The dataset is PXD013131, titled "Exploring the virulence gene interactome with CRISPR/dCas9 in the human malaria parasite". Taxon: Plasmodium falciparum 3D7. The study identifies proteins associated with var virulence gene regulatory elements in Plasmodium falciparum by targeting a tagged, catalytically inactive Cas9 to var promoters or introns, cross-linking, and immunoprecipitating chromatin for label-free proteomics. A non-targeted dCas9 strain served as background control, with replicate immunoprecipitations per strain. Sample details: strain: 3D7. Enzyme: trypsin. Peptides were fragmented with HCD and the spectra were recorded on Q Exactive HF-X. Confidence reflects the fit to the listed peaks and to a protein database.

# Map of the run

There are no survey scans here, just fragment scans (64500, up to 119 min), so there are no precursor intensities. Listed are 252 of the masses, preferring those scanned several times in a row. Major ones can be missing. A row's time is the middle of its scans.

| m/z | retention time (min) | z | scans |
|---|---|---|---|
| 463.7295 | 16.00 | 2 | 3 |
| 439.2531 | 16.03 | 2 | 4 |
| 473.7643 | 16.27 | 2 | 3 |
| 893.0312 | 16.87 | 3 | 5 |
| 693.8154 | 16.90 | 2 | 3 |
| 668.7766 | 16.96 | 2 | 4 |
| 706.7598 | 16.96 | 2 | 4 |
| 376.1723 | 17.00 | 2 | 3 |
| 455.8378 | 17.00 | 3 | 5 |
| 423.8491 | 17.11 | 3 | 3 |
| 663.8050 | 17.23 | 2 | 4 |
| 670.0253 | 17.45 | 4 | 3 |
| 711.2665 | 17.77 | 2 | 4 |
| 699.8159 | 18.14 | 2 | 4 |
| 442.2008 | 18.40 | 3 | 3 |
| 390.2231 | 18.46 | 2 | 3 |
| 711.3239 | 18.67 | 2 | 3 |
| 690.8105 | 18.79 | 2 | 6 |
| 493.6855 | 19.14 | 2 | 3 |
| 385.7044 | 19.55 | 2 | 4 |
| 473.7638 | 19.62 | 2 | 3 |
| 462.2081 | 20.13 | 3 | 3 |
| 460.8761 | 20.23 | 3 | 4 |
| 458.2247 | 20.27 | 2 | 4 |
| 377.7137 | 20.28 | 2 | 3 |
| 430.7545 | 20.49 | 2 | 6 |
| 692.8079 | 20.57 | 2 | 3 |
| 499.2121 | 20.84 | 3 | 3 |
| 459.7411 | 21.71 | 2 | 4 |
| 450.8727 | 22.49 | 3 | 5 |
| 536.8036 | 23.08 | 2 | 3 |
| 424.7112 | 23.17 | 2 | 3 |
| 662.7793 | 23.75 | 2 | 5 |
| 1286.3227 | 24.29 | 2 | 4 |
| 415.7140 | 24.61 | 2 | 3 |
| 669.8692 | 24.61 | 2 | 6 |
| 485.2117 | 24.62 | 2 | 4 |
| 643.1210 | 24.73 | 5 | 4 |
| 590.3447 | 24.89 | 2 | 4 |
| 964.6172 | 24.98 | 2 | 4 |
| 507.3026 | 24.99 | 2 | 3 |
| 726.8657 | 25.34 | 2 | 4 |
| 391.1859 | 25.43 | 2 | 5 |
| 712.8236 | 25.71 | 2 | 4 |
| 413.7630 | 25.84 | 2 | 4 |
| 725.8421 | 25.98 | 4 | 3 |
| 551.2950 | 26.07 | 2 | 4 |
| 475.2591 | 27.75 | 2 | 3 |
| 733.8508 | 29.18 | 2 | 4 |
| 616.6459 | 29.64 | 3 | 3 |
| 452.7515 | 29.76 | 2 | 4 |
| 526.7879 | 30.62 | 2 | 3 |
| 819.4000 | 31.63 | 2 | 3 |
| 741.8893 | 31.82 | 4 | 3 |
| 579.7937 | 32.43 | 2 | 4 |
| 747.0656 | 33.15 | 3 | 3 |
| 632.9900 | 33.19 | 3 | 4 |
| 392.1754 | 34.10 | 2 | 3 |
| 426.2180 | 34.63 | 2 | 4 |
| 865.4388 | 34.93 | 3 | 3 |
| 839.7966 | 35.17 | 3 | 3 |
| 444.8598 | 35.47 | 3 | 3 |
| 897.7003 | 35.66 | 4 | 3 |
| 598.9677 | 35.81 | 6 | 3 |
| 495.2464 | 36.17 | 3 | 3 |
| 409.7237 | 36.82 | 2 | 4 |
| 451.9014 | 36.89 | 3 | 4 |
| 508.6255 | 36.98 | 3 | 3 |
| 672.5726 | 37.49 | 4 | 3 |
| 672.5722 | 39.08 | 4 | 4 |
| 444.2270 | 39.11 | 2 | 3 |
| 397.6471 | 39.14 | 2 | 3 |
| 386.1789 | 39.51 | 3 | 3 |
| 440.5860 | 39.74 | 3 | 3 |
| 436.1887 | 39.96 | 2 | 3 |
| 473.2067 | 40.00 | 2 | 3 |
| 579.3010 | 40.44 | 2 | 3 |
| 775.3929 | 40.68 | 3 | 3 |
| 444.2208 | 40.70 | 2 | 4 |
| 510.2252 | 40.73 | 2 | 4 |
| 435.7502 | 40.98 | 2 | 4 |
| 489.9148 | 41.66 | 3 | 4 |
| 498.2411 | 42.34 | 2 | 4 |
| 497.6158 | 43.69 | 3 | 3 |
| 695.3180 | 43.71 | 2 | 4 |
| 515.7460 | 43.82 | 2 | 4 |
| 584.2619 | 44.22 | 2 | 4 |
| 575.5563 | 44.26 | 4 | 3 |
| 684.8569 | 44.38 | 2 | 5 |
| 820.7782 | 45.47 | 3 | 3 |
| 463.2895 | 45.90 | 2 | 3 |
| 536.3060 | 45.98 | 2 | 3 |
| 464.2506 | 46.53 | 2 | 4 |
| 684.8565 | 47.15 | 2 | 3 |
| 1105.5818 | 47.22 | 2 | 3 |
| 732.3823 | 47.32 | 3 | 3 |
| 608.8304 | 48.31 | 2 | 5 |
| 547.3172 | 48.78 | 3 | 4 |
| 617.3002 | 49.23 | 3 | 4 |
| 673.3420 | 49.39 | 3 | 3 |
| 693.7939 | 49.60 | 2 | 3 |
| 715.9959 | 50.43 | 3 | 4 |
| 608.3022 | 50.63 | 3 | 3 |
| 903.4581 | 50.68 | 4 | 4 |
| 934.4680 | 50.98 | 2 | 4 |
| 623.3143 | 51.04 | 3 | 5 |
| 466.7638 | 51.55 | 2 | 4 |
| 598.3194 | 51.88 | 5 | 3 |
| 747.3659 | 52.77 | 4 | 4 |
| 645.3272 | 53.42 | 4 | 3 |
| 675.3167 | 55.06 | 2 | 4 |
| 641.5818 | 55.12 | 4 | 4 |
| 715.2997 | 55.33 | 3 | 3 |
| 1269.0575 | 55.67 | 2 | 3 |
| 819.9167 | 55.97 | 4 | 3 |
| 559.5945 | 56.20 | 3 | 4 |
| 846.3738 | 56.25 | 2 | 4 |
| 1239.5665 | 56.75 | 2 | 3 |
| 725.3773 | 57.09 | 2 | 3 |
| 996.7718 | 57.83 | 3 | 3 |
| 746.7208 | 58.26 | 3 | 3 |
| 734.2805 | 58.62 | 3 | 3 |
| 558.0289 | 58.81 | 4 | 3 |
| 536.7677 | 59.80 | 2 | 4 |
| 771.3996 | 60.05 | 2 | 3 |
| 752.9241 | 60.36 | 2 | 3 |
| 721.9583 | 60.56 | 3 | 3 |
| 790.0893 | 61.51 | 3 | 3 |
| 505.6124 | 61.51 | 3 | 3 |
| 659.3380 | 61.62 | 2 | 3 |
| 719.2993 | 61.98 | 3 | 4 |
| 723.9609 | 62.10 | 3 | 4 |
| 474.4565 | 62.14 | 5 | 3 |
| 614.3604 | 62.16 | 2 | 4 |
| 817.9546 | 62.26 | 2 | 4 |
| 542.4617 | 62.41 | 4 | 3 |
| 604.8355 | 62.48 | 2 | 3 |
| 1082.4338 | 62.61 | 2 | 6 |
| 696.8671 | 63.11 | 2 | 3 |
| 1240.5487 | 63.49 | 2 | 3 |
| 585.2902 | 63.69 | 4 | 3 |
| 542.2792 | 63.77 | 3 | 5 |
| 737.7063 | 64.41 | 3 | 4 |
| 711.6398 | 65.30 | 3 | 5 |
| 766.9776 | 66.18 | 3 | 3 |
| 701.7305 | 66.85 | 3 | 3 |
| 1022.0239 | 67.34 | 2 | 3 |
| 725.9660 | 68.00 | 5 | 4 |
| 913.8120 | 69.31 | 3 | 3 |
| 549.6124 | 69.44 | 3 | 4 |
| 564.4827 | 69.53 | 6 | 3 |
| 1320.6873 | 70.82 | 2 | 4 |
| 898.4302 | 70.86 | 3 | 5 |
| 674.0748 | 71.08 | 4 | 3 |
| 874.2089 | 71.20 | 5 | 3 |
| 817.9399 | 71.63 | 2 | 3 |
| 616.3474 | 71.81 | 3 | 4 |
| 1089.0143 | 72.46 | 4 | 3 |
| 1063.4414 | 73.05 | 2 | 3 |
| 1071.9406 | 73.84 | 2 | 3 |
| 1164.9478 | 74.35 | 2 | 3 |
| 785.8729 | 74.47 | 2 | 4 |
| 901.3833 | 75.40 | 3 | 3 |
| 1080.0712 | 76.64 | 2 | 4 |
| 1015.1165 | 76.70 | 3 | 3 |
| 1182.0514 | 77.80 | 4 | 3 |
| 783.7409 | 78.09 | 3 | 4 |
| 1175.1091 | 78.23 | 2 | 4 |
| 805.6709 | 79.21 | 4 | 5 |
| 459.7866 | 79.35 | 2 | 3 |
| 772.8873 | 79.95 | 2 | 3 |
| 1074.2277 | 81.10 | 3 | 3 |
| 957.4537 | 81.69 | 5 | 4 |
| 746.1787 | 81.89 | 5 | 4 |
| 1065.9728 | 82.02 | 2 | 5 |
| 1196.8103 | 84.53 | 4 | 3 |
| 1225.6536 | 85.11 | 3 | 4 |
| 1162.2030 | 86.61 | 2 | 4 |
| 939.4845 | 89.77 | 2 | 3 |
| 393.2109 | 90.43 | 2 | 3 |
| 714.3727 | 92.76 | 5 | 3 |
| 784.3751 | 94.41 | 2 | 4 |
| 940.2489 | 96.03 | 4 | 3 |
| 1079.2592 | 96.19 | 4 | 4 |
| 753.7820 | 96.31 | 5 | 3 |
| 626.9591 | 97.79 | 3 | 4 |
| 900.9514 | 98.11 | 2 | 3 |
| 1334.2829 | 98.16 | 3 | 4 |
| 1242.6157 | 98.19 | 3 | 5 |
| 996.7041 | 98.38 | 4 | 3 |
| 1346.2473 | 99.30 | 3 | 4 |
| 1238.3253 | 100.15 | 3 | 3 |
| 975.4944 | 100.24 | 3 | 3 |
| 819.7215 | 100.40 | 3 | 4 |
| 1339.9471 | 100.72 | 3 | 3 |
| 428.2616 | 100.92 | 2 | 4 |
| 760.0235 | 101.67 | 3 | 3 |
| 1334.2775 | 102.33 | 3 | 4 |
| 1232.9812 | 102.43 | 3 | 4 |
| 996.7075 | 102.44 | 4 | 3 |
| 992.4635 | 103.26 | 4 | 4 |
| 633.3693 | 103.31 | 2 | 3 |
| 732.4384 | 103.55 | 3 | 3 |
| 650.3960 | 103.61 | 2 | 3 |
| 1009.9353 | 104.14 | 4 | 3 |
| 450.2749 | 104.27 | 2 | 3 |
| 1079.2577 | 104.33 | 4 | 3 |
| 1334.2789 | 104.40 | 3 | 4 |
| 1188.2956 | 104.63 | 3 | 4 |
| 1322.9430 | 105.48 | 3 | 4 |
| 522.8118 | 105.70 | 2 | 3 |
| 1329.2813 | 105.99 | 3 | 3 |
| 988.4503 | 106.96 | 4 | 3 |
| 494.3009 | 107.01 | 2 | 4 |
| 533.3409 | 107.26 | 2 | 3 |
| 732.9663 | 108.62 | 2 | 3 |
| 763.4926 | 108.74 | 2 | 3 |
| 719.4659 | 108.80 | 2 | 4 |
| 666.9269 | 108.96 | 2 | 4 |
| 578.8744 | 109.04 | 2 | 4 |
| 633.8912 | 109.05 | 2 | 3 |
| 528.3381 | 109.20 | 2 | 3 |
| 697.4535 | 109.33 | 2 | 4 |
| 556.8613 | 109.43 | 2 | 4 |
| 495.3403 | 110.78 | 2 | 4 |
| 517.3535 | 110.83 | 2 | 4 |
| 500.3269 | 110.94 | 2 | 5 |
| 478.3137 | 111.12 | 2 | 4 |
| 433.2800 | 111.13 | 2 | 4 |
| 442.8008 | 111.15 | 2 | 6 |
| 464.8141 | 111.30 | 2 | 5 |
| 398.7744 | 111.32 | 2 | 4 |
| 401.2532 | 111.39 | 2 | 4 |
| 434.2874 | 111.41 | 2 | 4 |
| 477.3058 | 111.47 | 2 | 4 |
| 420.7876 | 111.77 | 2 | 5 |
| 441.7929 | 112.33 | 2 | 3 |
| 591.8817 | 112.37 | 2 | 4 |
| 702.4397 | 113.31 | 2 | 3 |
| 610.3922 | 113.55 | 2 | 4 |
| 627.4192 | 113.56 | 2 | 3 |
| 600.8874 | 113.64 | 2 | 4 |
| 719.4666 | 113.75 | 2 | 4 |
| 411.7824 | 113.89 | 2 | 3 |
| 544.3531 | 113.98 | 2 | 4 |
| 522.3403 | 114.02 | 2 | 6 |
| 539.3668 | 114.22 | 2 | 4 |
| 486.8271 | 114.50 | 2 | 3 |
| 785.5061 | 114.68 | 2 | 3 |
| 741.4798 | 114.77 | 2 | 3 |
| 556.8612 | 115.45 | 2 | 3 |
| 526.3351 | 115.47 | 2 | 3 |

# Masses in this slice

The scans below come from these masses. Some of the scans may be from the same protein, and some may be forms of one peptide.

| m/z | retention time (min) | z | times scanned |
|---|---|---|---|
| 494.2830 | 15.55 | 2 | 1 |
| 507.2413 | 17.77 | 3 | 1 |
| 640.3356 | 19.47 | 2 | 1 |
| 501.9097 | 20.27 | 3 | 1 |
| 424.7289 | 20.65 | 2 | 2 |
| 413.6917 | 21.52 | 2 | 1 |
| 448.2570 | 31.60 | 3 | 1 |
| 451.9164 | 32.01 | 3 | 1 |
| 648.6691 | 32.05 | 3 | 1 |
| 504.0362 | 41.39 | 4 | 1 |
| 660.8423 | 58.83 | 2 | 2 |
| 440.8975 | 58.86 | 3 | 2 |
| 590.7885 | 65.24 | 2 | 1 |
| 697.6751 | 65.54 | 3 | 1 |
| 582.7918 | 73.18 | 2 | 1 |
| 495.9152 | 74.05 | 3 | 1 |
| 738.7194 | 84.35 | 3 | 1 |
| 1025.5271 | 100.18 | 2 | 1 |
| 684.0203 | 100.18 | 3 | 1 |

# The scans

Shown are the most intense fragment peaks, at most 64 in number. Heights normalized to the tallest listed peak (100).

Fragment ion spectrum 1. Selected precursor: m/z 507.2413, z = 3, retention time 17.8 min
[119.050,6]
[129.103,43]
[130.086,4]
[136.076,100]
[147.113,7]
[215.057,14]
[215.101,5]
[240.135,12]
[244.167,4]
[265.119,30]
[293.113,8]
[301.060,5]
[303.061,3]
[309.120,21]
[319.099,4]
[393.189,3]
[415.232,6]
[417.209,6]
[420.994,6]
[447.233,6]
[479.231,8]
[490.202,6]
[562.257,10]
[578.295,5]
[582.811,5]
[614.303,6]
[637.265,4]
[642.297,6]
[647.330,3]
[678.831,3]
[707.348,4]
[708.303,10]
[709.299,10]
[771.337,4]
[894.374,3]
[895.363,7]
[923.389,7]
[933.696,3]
Annotation: y1 +K at 147.113, y4 +ANM(ox) at 479.231, y5 +Y at 642.297, y6 +E at 771.337, y10^2 at 614.303, y11^2 +E at 678.831, b2 +YE at 293.113, y1-H2O at 129.103, y1-NH3 at 130.086, y4-CH4SO at 415.232, y5-CH4SO at 578.295, a2 at 265.119, immonium Y at 136.076
Peptide call: YEKEKAEYANM(ox)K - 99%
Protein: High mobility group protein B1 (PF3D7_1202900, Q8I616)

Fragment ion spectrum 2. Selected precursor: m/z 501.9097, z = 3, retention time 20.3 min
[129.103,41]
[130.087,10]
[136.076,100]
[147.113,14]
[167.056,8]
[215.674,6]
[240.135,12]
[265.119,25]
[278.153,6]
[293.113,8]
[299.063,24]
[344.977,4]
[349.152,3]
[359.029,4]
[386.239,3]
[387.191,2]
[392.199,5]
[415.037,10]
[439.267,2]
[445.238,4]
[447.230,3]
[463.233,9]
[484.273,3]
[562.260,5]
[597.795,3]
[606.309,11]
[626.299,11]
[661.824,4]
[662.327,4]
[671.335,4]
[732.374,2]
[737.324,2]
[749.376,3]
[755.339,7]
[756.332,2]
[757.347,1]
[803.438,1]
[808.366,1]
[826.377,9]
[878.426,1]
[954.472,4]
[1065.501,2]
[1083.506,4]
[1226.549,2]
Against scan 1, the neutral mass is about 15.99 Da lighter. Shared peaks include scan 1's b2 and y1. Moved by the same mass, divided by the ion's charge: that scan's y4 to 463.233, y5 to 626.299, y6 to 755.339, y10^2 to 606.309.
Annotation: y1 +K at 147.113, y2 +M at 278.153, y3 +N at 392.199, y4 +A at 463.233, y5 +Y at 626.299, y6 +E at 755.339, y7 +A at 826.377, y8 +K at 954.472, y9 +E at 1083.506, y10^2 +K at 606.309, b2 +YE at 293.113, b6 at 749.376, b7 +E at 878.426, y1-H2O at 129.103, y1-NH3 at 130.087, y6-H2O at 737.324, y7-H2O at 808.366, y9-H2O at 1065.501, y10-NH3^2 at 597.795, y11-H2O^2 at 661.824, a2 at 265.119, internal-YAN at 349.152, internal-KEK at 386.239, internal-EKE at 387.191, immonium Y at 136.076, y11-H2O^2 isotope at 662.327
Peptide call: YEKEKAEYANMK - 99%
Protein: High mobility group protein B1 (PF3D7_1202900, Q8I616)

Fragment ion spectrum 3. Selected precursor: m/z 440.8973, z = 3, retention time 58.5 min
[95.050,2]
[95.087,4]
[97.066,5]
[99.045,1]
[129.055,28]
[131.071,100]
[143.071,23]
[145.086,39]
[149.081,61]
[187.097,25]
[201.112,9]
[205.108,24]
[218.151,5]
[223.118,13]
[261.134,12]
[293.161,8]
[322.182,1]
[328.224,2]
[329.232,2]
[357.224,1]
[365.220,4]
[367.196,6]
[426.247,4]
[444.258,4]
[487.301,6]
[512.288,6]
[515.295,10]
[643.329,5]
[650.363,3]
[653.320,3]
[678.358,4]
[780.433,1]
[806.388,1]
Annotation: y2 +AK at 218.151, y3 +F at 365.220, y4 +F at 512.288, y5 +M at 643.329, y6 +Y at 806.388, b3 +RSL at 357.224, b4 +S at 444.258, b5 +A at 515.295, b6 +Y at 678.358, b4-H2O at 426.247, a3 at 329.232, a5 at 487.301, a6 at 650.363
Peptide call: RSLSAYMFFAK - 90%
Protein: High mobility group protein B1 (PF3D7_1202900, Q8I616)

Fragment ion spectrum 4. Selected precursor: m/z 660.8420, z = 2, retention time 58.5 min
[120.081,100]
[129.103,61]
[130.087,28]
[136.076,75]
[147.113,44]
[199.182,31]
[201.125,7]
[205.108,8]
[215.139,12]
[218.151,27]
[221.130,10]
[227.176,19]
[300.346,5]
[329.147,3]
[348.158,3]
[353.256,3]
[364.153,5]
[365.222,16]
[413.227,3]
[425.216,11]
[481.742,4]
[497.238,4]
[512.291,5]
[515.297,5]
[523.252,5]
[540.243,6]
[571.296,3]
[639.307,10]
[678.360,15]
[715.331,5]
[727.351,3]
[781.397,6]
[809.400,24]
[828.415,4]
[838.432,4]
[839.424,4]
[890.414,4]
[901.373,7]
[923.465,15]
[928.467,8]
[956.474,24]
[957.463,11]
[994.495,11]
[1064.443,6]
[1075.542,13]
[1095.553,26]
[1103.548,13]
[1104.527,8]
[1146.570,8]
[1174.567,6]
Same neutral mass as scan 3, in a different charge state and at about the same time. The peaks in common include that scan's b5, b6, y2, y3 and y4.
Annotation: y1 +K at 147.113, y2 +A at 218.151, y3 +F at 365.222, y4 +F at 512.291, b5 at 515.297, b6 +Y at 678.360, b7 +M at 809.400, b8 +F at 956.474, b9 +F at 1103.548, b10 +A at 1174.567, y1-H2O at 129.103, y1-NH3 at 130.087, y2-NH3 at 201.125, y10-H2O at 1146.570, a9 at 1075.542, immonium F at 120.081, immonium Y at 136.076
Peptide call: RSLSAYMFFAK - 99%
Protein: High mobility group protein B1 (PF3D7_1202900, Q8I616)
Probable second peptide in the scan: ILTAGNLVDSYR (2+, m/z 661.36): b2 at 227.176, y3 at 425.216, y4 at 540.243, y8 at 923.465, y9 at 994.495, y10 at 1095.553

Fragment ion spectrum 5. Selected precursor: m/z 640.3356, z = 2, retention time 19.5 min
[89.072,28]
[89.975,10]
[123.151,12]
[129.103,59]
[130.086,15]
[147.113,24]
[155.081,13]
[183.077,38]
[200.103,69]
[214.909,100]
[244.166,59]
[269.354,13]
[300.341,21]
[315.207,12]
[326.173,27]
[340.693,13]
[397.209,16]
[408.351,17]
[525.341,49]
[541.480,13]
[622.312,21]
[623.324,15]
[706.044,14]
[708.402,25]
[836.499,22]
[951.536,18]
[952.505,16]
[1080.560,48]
Annotation: y1 +K at 147.113, y5 at 708.402, y6 +K at 836.499, y7 +D at 951.536, y8 +E at 1080.560, b2 +AQ at 200.103, y1-H2O at 129.103, y1-NH3 at 130.086, b2-NH3 at 183.077
Peptide call: AQEDKLRYEK - 99%
Protein: High mobility group protein B1 (PF3D7_1202900, Q8I616)

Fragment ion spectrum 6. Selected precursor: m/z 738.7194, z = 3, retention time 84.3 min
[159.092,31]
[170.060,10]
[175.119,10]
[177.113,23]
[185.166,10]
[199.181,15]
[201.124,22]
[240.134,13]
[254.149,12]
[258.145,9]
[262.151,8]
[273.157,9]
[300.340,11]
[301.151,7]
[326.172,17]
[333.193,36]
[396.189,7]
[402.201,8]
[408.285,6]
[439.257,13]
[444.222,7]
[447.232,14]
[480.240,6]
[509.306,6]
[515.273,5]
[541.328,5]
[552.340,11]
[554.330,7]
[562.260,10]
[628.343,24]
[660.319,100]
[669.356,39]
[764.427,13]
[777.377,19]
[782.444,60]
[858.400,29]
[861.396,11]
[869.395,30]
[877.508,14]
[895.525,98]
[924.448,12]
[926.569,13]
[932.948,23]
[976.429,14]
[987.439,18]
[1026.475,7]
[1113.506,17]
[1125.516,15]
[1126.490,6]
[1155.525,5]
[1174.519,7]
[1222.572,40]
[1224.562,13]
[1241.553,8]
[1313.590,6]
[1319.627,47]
Annotation: y2 +WK at 333.193, y6 at 777.377, y7 +F at 924.448, y9 +SN at 1125.516, y10 +P at 1222.572, y11 +P at 1319.627, y11^2 at 660.319, b5 at 554.330, b6 +D at 669.356, b7 +L at 782.444, b8 +L at 895.525, y3-H2O at 444.222, b7-H2O at 764.427, b8-H2O at 877.508, b8-H2O^2 at 439.257, internal-SL at 201.124, internal-PLD at 326.172, internal-PPSN at 396.189, internal-PLDLL at 552.340, immonium W at 159.092
Peptide call: KTNPLDLLPPSNFSLDEWK - 99%
Protein: Elongation factor 1-gamma, putative (PF3D7_1338300, A0A5K1K967)

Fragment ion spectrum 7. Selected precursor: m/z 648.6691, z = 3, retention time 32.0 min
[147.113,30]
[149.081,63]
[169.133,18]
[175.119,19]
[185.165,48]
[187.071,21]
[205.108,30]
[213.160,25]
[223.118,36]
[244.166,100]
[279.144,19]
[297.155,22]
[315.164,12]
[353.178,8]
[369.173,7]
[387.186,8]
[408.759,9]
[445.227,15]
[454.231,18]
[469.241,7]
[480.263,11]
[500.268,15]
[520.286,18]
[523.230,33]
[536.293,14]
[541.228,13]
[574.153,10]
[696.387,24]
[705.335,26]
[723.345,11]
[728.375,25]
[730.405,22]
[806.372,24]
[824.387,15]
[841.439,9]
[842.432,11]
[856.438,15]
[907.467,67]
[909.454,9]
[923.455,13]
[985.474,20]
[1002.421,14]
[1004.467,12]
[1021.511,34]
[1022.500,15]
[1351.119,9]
Annotation: y1 +K at 147.113, y2 +P at 244.166, y7 at 730.405, y9^2 +TQ at 480.263, b3 +KEE at 387.186, b4 +L at 500.268, b6 +LD at 728.375, b8 +AG at 856.438, b9 +E at 985.474, y8-NH3 at 841.439, b3-H2O at 369.173
Peptide call: KEELLDAGETQGDKSVPK - 90%
Protein: Plasmodium RESA N-terminal domain-containing protein (PF3D7_1476300, Q8IK74)

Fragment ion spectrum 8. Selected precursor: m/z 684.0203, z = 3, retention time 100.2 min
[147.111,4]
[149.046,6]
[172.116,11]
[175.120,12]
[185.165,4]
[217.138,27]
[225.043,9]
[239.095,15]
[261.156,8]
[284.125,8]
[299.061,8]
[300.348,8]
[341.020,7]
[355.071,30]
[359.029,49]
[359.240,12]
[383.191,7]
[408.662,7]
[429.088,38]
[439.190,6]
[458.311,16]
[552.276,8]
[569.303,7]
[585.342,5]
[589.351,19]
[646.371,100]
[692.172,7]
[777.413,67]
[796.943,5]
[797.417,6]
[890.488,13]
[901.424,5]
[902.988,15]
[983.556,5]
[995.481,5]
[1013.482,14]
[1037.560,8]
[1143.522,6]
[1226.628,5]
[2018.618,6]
Annotation: y1 +R at 175.120, y3 +IA at 359.240, y4 +V at 458.311, y5 +M at 589.351, y6 +G at 646.371, y7 +M at 777.413, y8 +L at 890.488, y9 +F at 1037.560, b6 at 569.303, b8 +ID at 797.417, b10 +SE at 1013.482, b5-NH3 at 439.190, b6-NH3 at 552.276, b10-H2O at 995.481, b11-NH3 at 1143.522
Peptide call: LNGGNIIDSEFLMGMVIAR - 99%
Protein: T-complex protein 1 subunit theta (PF3D7_0214000, O96220)

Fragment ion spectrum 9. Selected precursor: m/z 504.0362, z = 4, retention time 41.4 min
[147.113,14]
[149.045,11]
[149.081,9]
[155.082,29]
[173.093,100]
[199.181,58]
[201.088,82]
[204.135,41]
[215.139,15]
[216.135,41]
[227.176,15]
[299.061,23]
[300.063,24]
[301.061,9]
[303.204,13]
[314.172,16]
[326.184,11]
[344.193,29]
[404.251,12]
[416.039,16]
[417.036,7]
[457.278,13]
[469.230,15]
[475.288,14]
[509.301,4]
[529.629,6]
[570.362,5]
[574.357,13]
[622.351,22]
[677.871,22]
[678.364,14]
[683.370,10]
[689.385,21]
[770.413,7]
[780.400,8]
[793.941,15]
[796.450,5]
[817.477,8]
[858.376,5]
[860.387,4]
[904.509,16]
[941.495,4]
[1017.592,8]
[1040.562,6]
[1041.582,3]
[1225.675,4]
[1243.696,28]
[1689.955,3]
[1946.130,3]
Annotation: y1 +K at 147.113, y2 +G at 204.135, y3 +V at 303.204, y4 +T at 404.251, y5 +A at 475.288, y6 +V at 574.357, y7 +D at 689.385, y8 +K at 817.477, y9 +S at 904.509, y10 +L at 1017.592, y10^2 at 509.301, y12 +PE at 1243.696, y12^2 at 622.351, y15^2 +SKQ at 793.941, y15^3 at 529.629, b2 +AE at 201.088, b3 +I at 314.172, y5-H2O at 457.278, y12-H2O at 1225.675, y13-NH3^2 at 677.871, b15-H2O^2 at 796.450, a2 at 173.093, internal-II-CO at 199.181, internal-SK at 216.135, internal-II at 227.176, internal-SKQ-H2O at 326.184, internal-SKQ at 344.193
Peptide call: AEIISKQPELSKDVATVGK - 99%
Protein: High mobility group protein B1 (PF3D7_1202900, Q8I616)

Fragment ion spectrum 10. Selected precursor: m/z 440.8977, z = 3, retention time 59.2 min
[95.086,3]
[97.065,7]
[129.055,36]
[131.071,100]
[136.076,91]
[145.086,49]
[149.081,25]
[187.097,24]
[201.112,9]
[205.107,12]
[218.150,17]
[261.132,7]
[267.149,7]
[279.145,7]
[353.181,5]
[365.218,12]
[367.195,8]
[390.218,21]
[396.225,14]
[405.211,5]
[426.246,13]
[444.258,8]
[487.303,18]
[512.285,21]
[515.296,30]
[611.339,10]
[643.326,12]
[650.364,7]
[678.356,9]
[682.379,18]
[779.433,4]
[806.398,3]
Same precursor as scan 3. The peaks in common include scan 3's b4, b5, b6, y2, y3, y4, y5 and y6.
Annotation: y2 +AK at 218.150, y3 +F at 365.218, y4 +F at 512.285, y5 +M at 643.326, y6 +Y at 806.398, b4 at 444.258, b5 +A at 515.296, b6 +Y at 678.356, b4-H2O at 426.246, a6 at 650.364, immonium Y at 136.076
Peptide call: RSLSAYMFFAK - 99%
Protein: High mobility group protein B1 (PF3D7_1202900, Q8I616)

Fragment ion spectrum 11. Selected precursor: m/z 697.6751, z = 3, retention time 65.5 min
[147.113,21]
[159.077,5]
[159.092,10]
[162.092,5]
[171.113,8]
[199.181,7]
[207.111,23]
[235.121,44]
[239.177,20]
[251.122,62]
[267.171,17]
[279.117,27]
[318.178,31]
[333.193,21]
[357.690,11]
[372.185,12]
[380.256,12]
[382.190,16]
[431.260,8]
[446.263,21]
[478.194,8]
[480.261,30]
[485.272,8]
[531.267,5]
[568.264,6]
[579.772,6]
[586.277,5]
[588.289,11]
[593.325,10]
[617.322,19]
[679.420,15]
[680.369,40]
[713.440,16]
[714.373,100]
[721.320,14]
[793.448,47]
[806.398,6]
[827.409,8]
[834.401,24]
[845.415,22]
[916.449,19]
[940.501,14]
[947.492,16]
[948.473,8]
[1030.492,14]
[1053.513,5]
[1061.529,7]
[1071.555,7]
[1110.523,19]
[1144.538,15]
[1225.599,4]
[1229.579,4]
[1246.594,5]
Annotation: y1 +K at 147.113, y2 +W at 333.193, y3 +F at 480.261, y4 +H at 617.322, y5 +P at 714.373, y5^2 at 357.690, y6 +M at 845.415, y7 +A at 916.449, y8 +N at 1030.492, y9 +N at 1144.538, b4 at 478.194, b6 +KD at 721.320, b7 +L at 834.401, b8 +L at 947.492, b9 +N at 1061.529, b9^2 at 531.267, b10^2 +N at 588.289, b10-NH3^2 at 579.772, b11-NH3 at 1229.579, a2 at 207.111, internal-PH at 235.121, internal-PHF at 382.190, internal-PHFW at 568.264, immonium W at 159.092
Peptide call: FSNEKDLLNNAMPHFWK - 99%
Protein: Elongation factor 1-gamma, putative (PF3D7_1338300, A0A5K1K967)

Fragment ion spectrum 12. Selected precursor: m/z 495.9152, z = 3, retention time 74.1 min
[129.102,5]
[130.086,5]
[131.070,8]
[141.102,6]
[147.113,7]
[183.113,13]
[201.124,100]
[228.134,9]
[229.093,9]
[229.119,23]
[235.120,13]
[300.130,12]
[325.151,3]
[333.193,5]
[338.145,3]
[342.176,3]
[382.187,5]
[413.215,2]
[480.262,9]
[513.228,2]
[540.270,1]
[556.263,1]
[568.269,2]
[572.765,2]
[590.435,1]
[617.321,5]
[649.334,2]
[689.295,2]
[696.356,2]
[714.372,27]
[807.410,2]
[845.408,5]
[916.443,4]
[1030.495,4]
Against scan 11, this peptide measures about 605.28 Da lighter. Recurring here: that scan's y1, y2, y3, y4, y5, y6, y7 and y8. Moved by the same mass: that scan's b7 to 229.119 (b2 here).
Annotation: y1 +K at 147.113, y2 +W at 333.193, y3 +F at 480.262, y4 +H at 617.321, y5 +P at 714.372, y6 +M at 845.408, y7 +A at 916.443, y8 +N at 1030.495, y9^3 +N at 382.187, b2 +DL at 229.119, y1-H2O at 129.102, y1-NH3 at 130.086, b10-H2O^2 at 568.269, a2 at 201.124, internal-LN at 228.134, internal-NN at 229.093, internal-PH at 235.120, internal-NNA at 300.130, internal-LNN at 342.176, internal-LNNA at 413.215, internal-MPHF at 513.228
Peptide call: DLLNNAMPHFWK - 99%
Protein: Elongation factor 1-gamma, putative (PF3D7_1338300, A0A5K1K967)

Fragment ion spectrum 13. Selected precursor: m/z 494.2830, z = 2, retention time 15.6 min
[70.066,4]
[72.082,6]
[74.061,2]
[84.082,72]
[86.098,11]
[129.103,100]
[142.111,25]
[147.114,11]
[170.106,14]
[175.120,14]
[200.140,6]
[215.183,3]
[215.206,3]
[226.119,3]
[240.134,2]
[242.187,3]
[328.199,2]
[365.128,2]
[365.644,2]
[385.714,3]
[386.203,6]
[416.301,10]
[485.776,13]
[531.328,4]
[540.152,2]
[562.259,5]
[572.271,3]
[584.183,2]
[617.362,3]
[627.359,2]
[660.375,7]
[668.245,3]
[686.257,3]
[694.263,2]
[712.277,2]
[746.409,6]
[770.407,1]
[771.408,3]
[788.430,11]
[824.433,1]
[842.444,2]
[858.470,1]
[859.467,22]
Annotation: y1 +R at 175.120, y3 +KL at 416.301, y4 +D at 531.328, y5 +E at 660.375, y6 +Q at 788.430, y7 +A at 859.467, b2 +KA at 200.140, b3 +Q at 328.199, b5 +ED at 572.271, y6-NH3 at 771.408, y6-H2O^2 at 385.714, y6-NH3^2 at 386.203, y7-NH3 at 842.444, precursor-NH3^2 at 485.776, immonium K-NH3 at 84.082, immonium L/I at 86.098
Peptide call: KAQEDKLR - 99%
Protein: High mobility group protein B1 (PF3D7_1202900, Q8I616)

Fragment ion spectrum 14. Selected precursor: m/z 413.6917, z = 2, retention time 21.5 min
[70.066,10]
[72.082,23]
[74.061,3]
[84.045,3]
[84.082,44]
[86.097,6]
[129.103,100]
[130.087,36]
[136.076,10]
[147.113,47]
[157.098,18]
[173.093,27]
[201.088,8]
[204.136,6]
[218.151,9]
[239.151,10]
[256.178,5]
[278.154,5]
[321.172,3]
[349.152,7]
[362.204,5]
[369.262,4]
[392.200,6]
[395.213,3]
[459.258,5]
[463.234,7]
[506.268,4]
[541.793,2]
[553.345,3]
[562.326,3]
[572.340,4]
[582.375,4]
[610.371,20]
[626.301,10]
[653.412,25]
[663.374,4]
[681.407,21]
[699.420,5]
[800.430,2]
Against scan 2, this peptide measures about 677.34 Da lighter. Shared peaks include scan 2's y1, y2, y3, y4 and y5. Shifted by that mass: scan 2's b7 to 201.088 (b2 here).
Annotation: y1 +K at 147.113, y2 +M at 278.154, y3 +N at 392.200, y4 +A at 463.234, y5 +Y at 626.301, b2 +AE at 201.088, y1-H2O at 129.103, y1-NH3 at 130.087, a2 at 173.093, internal-YAN at 349.152, immonium E-H2O at 84.045, immonium K-NH3 at 84.082, immonium Y at 136.076
Peptide call: AEYANMK - 99%
Protein: High mobility group protein B1 (PF3D7_1202900, Q8I616)
Probable second peptide in the scan: GVAPNHTSLASGK (3+, m/z 413.55): b2 at 157.098, y2 at 204.136, y4 at 362.204, y6 at 562.326, y7 at 663.374, y8 at 800.430

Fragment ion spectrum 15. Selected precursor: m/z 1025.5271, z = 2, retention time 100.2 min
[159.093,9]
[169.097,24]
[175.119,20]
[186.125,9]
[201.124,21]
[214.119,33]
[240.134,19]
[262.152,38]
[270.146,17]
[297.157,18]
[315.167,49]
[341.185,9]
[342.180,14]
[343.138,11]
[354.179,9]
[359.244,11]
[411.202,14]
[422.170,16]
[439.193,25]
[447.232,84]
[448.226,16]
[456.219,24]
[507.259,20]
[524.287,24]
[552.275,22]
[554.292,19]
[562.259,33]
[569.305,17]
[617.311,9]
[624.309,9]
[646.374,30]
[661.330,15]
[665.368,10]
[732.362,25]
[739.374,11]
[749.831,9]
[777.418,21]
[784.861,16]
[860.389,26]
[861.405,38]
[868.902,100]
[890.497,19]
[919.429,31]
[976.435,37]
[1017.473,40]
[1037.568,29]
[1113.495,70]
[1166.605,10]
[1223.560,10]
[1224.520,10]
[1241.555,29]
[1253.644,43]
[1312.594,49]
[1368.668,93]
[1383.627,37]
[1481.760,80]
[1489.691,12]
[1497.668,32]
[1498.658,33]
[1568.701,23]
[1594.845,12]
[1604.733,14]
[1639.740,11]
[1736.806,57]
The same neutral mass as scan 8, in a different charge state and at about the same time. The peaks in common include scan 8's b6, y1, y3, y6, y7, y8 and y9.
Annotation: y1 +R at 175.119, y3 +IA at 359.244, y6 +GMV at 646.374, y7 +M at 777.418, y8 +L at 890.497, y9 +F at 1037.568, y10 +E at 1166.605, y11 +S at 1253.644, y12 +D at 1368.668, y13 +I at 1481.760, y14 +I at 1594.845, b4 at 342.180, b5 +N at 456.219, b6 +I at 569.305, b5-NH3 at 439.193, b6-NH3 at 552.275, b7-NH3 at 665.368, internal-NGGN at 343.138
Peptide call: LNGGNIIDSEFLMGMVIAR - 99%
Protein: T-complex protein 1 subunit theta (PF3D7_0214000, O96220)

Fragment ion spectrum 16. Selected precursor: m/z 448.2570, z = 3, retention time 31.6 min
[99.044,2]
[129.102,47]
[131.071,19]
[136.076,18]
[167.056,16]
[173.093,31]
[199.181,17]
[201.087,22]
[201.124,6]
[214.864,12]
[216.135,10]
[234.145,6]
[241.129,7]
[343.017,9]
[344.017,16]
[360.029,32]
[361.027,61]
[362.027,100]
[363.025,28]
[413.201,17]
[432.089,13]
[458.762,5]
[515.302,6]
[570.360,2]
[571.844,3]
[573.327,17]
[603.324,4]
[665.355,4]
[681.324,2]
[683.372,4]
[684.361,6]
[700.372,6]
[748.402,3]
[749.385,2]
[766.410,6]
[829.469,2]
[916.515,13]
Compared with scan 9, this peptide measures about 670.37 Da lighter. Recurring here: that scan's b2. Shifted by that mass, divided by the ion's charge: that scan's y9 to 234.145 (y2 here), y12 to 573.327 (y5 here), y15^2 to 458.762 (y8^2 here).
Annotation: y2 +SK at 234.145, y5 +PEL at 573.327, y8 +SKQ at 916.515, y8^2 at 458.762, y9^2 +I at 515.302, y10^2 +I at 571.844, b2 +AE at 201.087, y1-H2O at 129.102, y2-H2O at 216.135, y6-H2O at 683.372, y6-NH3 at 684.361, a2 at 173.093
Peptide call: AEIISKQPELSK - 99%
Protein: High mobility group protein B1 (PF3D7_1202900, Q8I616)

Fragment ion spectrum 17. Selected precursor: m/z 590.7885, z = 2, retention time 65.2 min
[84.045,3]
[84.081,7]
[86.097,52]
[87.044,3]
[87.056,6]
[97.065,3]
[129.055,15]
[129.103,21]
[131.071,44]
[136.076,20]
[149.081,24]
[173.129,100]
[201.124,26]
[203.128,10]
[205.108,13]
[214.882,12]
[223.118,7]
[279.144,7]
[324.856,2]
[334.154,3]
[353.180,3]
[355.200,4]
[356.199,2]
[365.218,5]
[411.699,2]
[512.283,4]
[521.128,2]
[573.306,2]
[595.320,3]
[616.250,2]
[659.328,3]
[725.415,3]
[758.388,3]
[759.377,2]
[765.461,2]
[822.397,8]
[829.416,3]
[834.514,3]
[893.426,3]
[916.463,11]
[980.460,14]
Annotation: y3 +FAK at 365.218, y4 +F at 512.283, y5 +M(ox) at 659.328, y6 +Y at 822.397, y6^2 at 411.699, y7 +A at 893.426, y8 +S at 980.460, b2 +SL at 201.124, y1-H2O at 129.103, y6-CH4SO at 758.388, y8-CH4SO at 916.463, a2 at 173.129, immonium K-NH3 at 84.081, immonium L/I at 86.097, immonium Y at 136.076
Peptide call: SLSAYM(ox)FFAK - 99%
Protein: High mobility group protein B1 (PF3D7_1202900, Q8I616)

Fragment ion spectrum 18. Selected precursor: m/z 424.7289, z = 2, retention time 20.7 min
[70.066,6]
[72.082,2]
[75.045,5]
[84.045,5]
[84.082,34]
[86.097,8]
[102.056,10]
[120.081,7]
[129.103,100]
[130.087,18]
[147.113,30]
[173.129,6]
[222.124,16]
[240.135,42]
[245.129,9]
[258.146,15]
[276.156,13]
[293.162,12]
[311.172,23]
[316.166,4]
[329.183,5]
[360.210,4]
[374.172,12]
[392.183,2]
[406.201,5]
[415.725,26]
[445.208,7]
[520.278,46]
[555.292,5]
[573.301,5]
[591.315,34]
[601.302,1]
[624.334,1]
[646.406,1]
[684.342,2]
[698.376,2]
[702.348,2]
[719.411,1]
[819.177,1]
Annotation: y1 +K at 147.113, y2 +E at 276.156, y4 +PF at 520.278, y5 +A at 591.315, y6 +K at 719.411, y6^2 at 360.210, b2 +EK at 258.146, b3 +A at 329.183, b5 +PF at 573.301, b6 +E at 702.348, y1-H2O at 129.103, y1-NH3 at 130.087, y3-NH3 at 406.201, b2-H2O at 240.135, b3-H2O at 311.172, b5-H2O at 555.292, b6-H2O at 684.342, a1 at 102.056, precursor-H2O^2 at 415.725, internal-PF at 245.129, internal-APF at 316.166, internal-PFE at 374.172, internal-APFE at 445.208, immonium P at 70.066, immonium E-H2O at 84.045, immonium K-NH3 at 84.082, immonium F at 120.081
Peptide call: EKAPFEK - 99%
Protein: High mobility group protein B1 (PF3D7_1202900, Q8I616)

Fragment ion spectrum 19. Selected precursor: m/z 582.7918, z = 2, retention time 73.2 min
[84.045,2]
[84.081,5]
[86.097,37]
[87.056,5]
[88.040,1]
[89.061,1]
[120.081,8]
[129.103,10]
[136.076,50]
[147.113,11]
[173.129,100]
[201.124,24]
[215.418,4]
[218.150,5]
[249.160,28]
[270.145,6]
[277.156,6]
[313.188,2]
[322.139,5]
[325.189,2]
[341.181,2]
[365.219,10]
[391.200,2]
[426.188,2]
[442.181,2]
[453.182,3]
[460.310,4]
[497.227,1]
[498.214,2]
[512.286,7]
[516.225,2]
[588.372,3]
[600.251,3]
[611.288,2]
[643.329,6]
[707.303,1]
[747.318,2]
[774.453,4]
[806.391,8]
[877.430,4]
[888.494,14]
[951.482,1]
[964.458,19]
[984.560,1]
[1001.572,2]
Compared with scan 17, this peptide measures about 15.99 Da lighter. Recurring here: that scan's b2, y3 and y4. Moved by the same mass: that scan's y5 to 643.329, y6 to 806.391, y7 to 877.430, y8 to 964.458.
Annotation: y1 +K at 147.113, y2 +A at 218.150, y3 +F at 365.219, y4 +F at 512.286, y5 +M at 643.329, y6 +Y at 806.391, y7 +A at 877.430, y8 +S at 964.458, b2 +SL at 201.124, y1-H2O at 129.103, b3-H2O at 270.145, b4-H2O at 341.181, a2 at 173.129, internal-SAY at 322.139, internal-MFF at 426.188, internal-YMF at 442.181, internal-SAYM at 453.182, immonium K-NH3 at 84.081, immonium L/I at 86.097, immonium F at 120.081, immonium Y at 136.076
Peptide call: SLSAYMFFAK - 99%
Protein: High mobility group protein B1 (PF3D7_1202900, Q8I616)

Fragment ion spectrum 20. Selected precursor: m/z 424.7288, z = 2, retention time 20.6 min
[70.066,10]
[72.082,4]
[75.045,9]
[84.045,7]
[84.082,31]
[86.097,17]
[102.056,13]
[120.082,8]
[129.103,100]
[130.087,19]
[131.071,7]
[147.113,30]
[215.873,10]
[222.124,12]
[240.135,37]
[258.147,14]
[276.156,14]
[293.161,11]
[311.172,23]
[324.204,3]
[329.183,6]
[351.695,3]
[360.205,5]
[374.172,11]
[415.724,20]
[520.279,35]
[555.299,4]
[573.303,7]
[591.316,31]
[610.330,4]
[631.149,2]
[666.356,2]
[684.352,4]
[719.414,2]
The same precursor as scan 18 and at about the same time. The peaks in common include that scan's b3, b5, y1, y2, y4, y5, y6 and y6^2.
Annotation: y1 +K at 147.113, y2 +E at 276.156, y4 +PF at 520.279, y5 +A at 591.316, y6 +K at 719.414, y6^2 at 360.205, b2 +EK at 258.147, b3 +A at 329.183, b5 +PF at 573.303, y1-H2O at 129.103, y1-NH3 at 130.087, y6-NH3^2 at 351.695, b2-H2O at 240.135, b3-H2O at 311.172, b5-H2O at 555.299, a1 at 102.056, precursor-H2O^2 at 415.724, internal-PFE at 374.172, immonium P at 70.066, immonium E-H2O at 84.045, immonium K-NH3 at 84.082, immonium F at 120.082
Peptide call: EKAPFEK - 99%
Protein: High mobility group protein B1 (PF3D7_1202900, Q8I616)

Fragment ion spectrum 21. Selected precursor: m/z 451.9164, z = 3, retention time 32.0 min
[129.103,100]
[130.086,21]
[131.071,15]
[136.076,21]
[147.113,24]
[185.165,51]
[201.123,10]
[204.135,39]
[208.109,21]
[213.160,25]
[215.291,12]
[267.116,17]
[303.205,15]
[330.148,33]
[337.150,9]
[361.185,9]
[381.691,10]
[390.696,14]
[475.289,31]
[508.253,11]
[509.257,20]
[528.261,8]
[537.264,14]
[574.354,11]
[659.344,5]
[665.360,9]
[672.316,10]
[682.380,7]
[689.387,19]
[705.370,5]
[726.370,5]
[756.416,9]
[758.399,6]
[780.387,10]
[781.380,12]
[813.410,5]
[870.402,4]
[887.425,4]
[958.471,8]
Compared with scan 9, the neutral mass is about 659.39 Da lighter. Shared peaks include that scan's y1, y2, y3, y5, y6 and y7.
Annotation: y1 +K at 147.113, y2 +G at 204.135, y3 +V at 303.205, y5 +AT at 475.289, y6 +V at 574.354, y7 +D at 689.387, b5 at 537.264, b6 +K at 665.360, b7 +D at 780.387, b7^2 at 390.696, y1-H2O at 129.103, y1-NH3 at 130.086, b2-H2O at 208.109, b3-H2O at 337.150, b7-H2O^2 at 381.691
Peptide call: QPELS(-h2o)KDVATVGK - 60% or QPE(-h2o)LSKDVATVGK - 25%
Localization is not certain.
Protein: High mobility group protein B1 (PF3D7_1202900, Q8I616)

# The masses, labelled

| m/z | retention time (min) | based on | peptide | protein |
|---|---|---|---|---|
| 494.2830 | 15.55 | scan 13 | KAQEDKLR | High mobility group protein B1 (Q8I616) |
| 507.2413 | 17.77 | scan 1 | YEKEKAEYANM(ox)K | High mobility group protein B1 (Q8I616) |
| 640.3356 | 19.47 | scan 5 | AQEDKLRYEK | High mobility group protein B1 (Q8I616) |
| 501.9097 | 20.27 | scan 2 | YEKEKAEYANMK | High mobility group protein B1 (Q8I616) |
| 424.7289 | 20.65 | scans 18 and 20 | EKAPFEK | High mobility group protein B1 (Q8I616) |
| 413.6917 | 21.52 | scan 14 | AEYANMK | High mobility group protein B1 (Q8I616) |
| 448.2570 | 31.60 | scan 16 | AEIISKQPELSK | High mobility group protein B1 (Q8I616) |
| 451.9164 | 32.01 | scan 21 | QPELS(-h2o)KDVATVGK (site uncertain) | High mobility group protein B1 (Q8I616) |
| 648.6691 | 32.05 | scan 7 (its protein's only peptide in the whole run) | KEELLDAGETQGDKSVPK | Plasmodium RESA N-terminal domain-containing protein (Q8IK74) (rests on one peptide) |
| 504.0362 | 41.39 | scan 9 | AEIISKQPELSKDVATVGK | High mobility group protein B1 (Q8I616) |
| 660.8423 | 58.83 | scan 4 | RSLSAYMFFAK | High mobility group protein B1 (Q8I616) |
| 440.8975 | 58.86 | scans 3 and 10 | RSLSAYMFFAK | High mobility group protein B1 (Q8I616) |
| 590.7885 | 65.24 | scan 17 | SLSAYM(ox)FFAK | High mobility group protein B1 (Q8I616) |
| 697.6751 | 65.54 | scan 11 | FSNEKDLLNNAMPHFWK | Elongation factor 1-gamma, putative (A0A5K1K967) |
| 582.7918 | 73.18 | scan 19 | SLSAYMFFAK | High mobility group protein B1 (Q8I616) |
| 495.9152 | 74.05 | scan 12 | DLLNNAMPHFWK | Elongation factor 1-gamma, putative (A0A5K1K967) |
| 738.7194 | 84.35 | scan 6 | KTNPLDLLPPSNFSLDEWK | Elongation factor 1-gamma, putative (A0A5K1K967) |
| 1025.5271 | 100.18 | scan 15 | LNGGNIIDSEFLMGMVIAR | T-complex protein 1 subunit theta (O96220) |
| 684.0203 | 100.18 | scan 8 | LNGGNIIDSEFLMGMVIAR | T-complex protein 1 subunit theta (O96220) |

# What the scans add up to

- Scans 1, 2, 3, 4, 5, 9, 10, 13, 14, 16, 17, 18, 19, 20 and 21: 10 peptides of High mobility group protein B1 (PF3D7_1202900, Q8I616). These scans cover residues 23-33, 37-55 and 68-94 of its 97 residues.
- Scans 6, 11 and 12: 3 peptides of Elongation factor 1-gamma, putative (PF3D7_1338300, A0A5K1K967). These scans cover residues 251-269 and 272-288 of its 411 residues.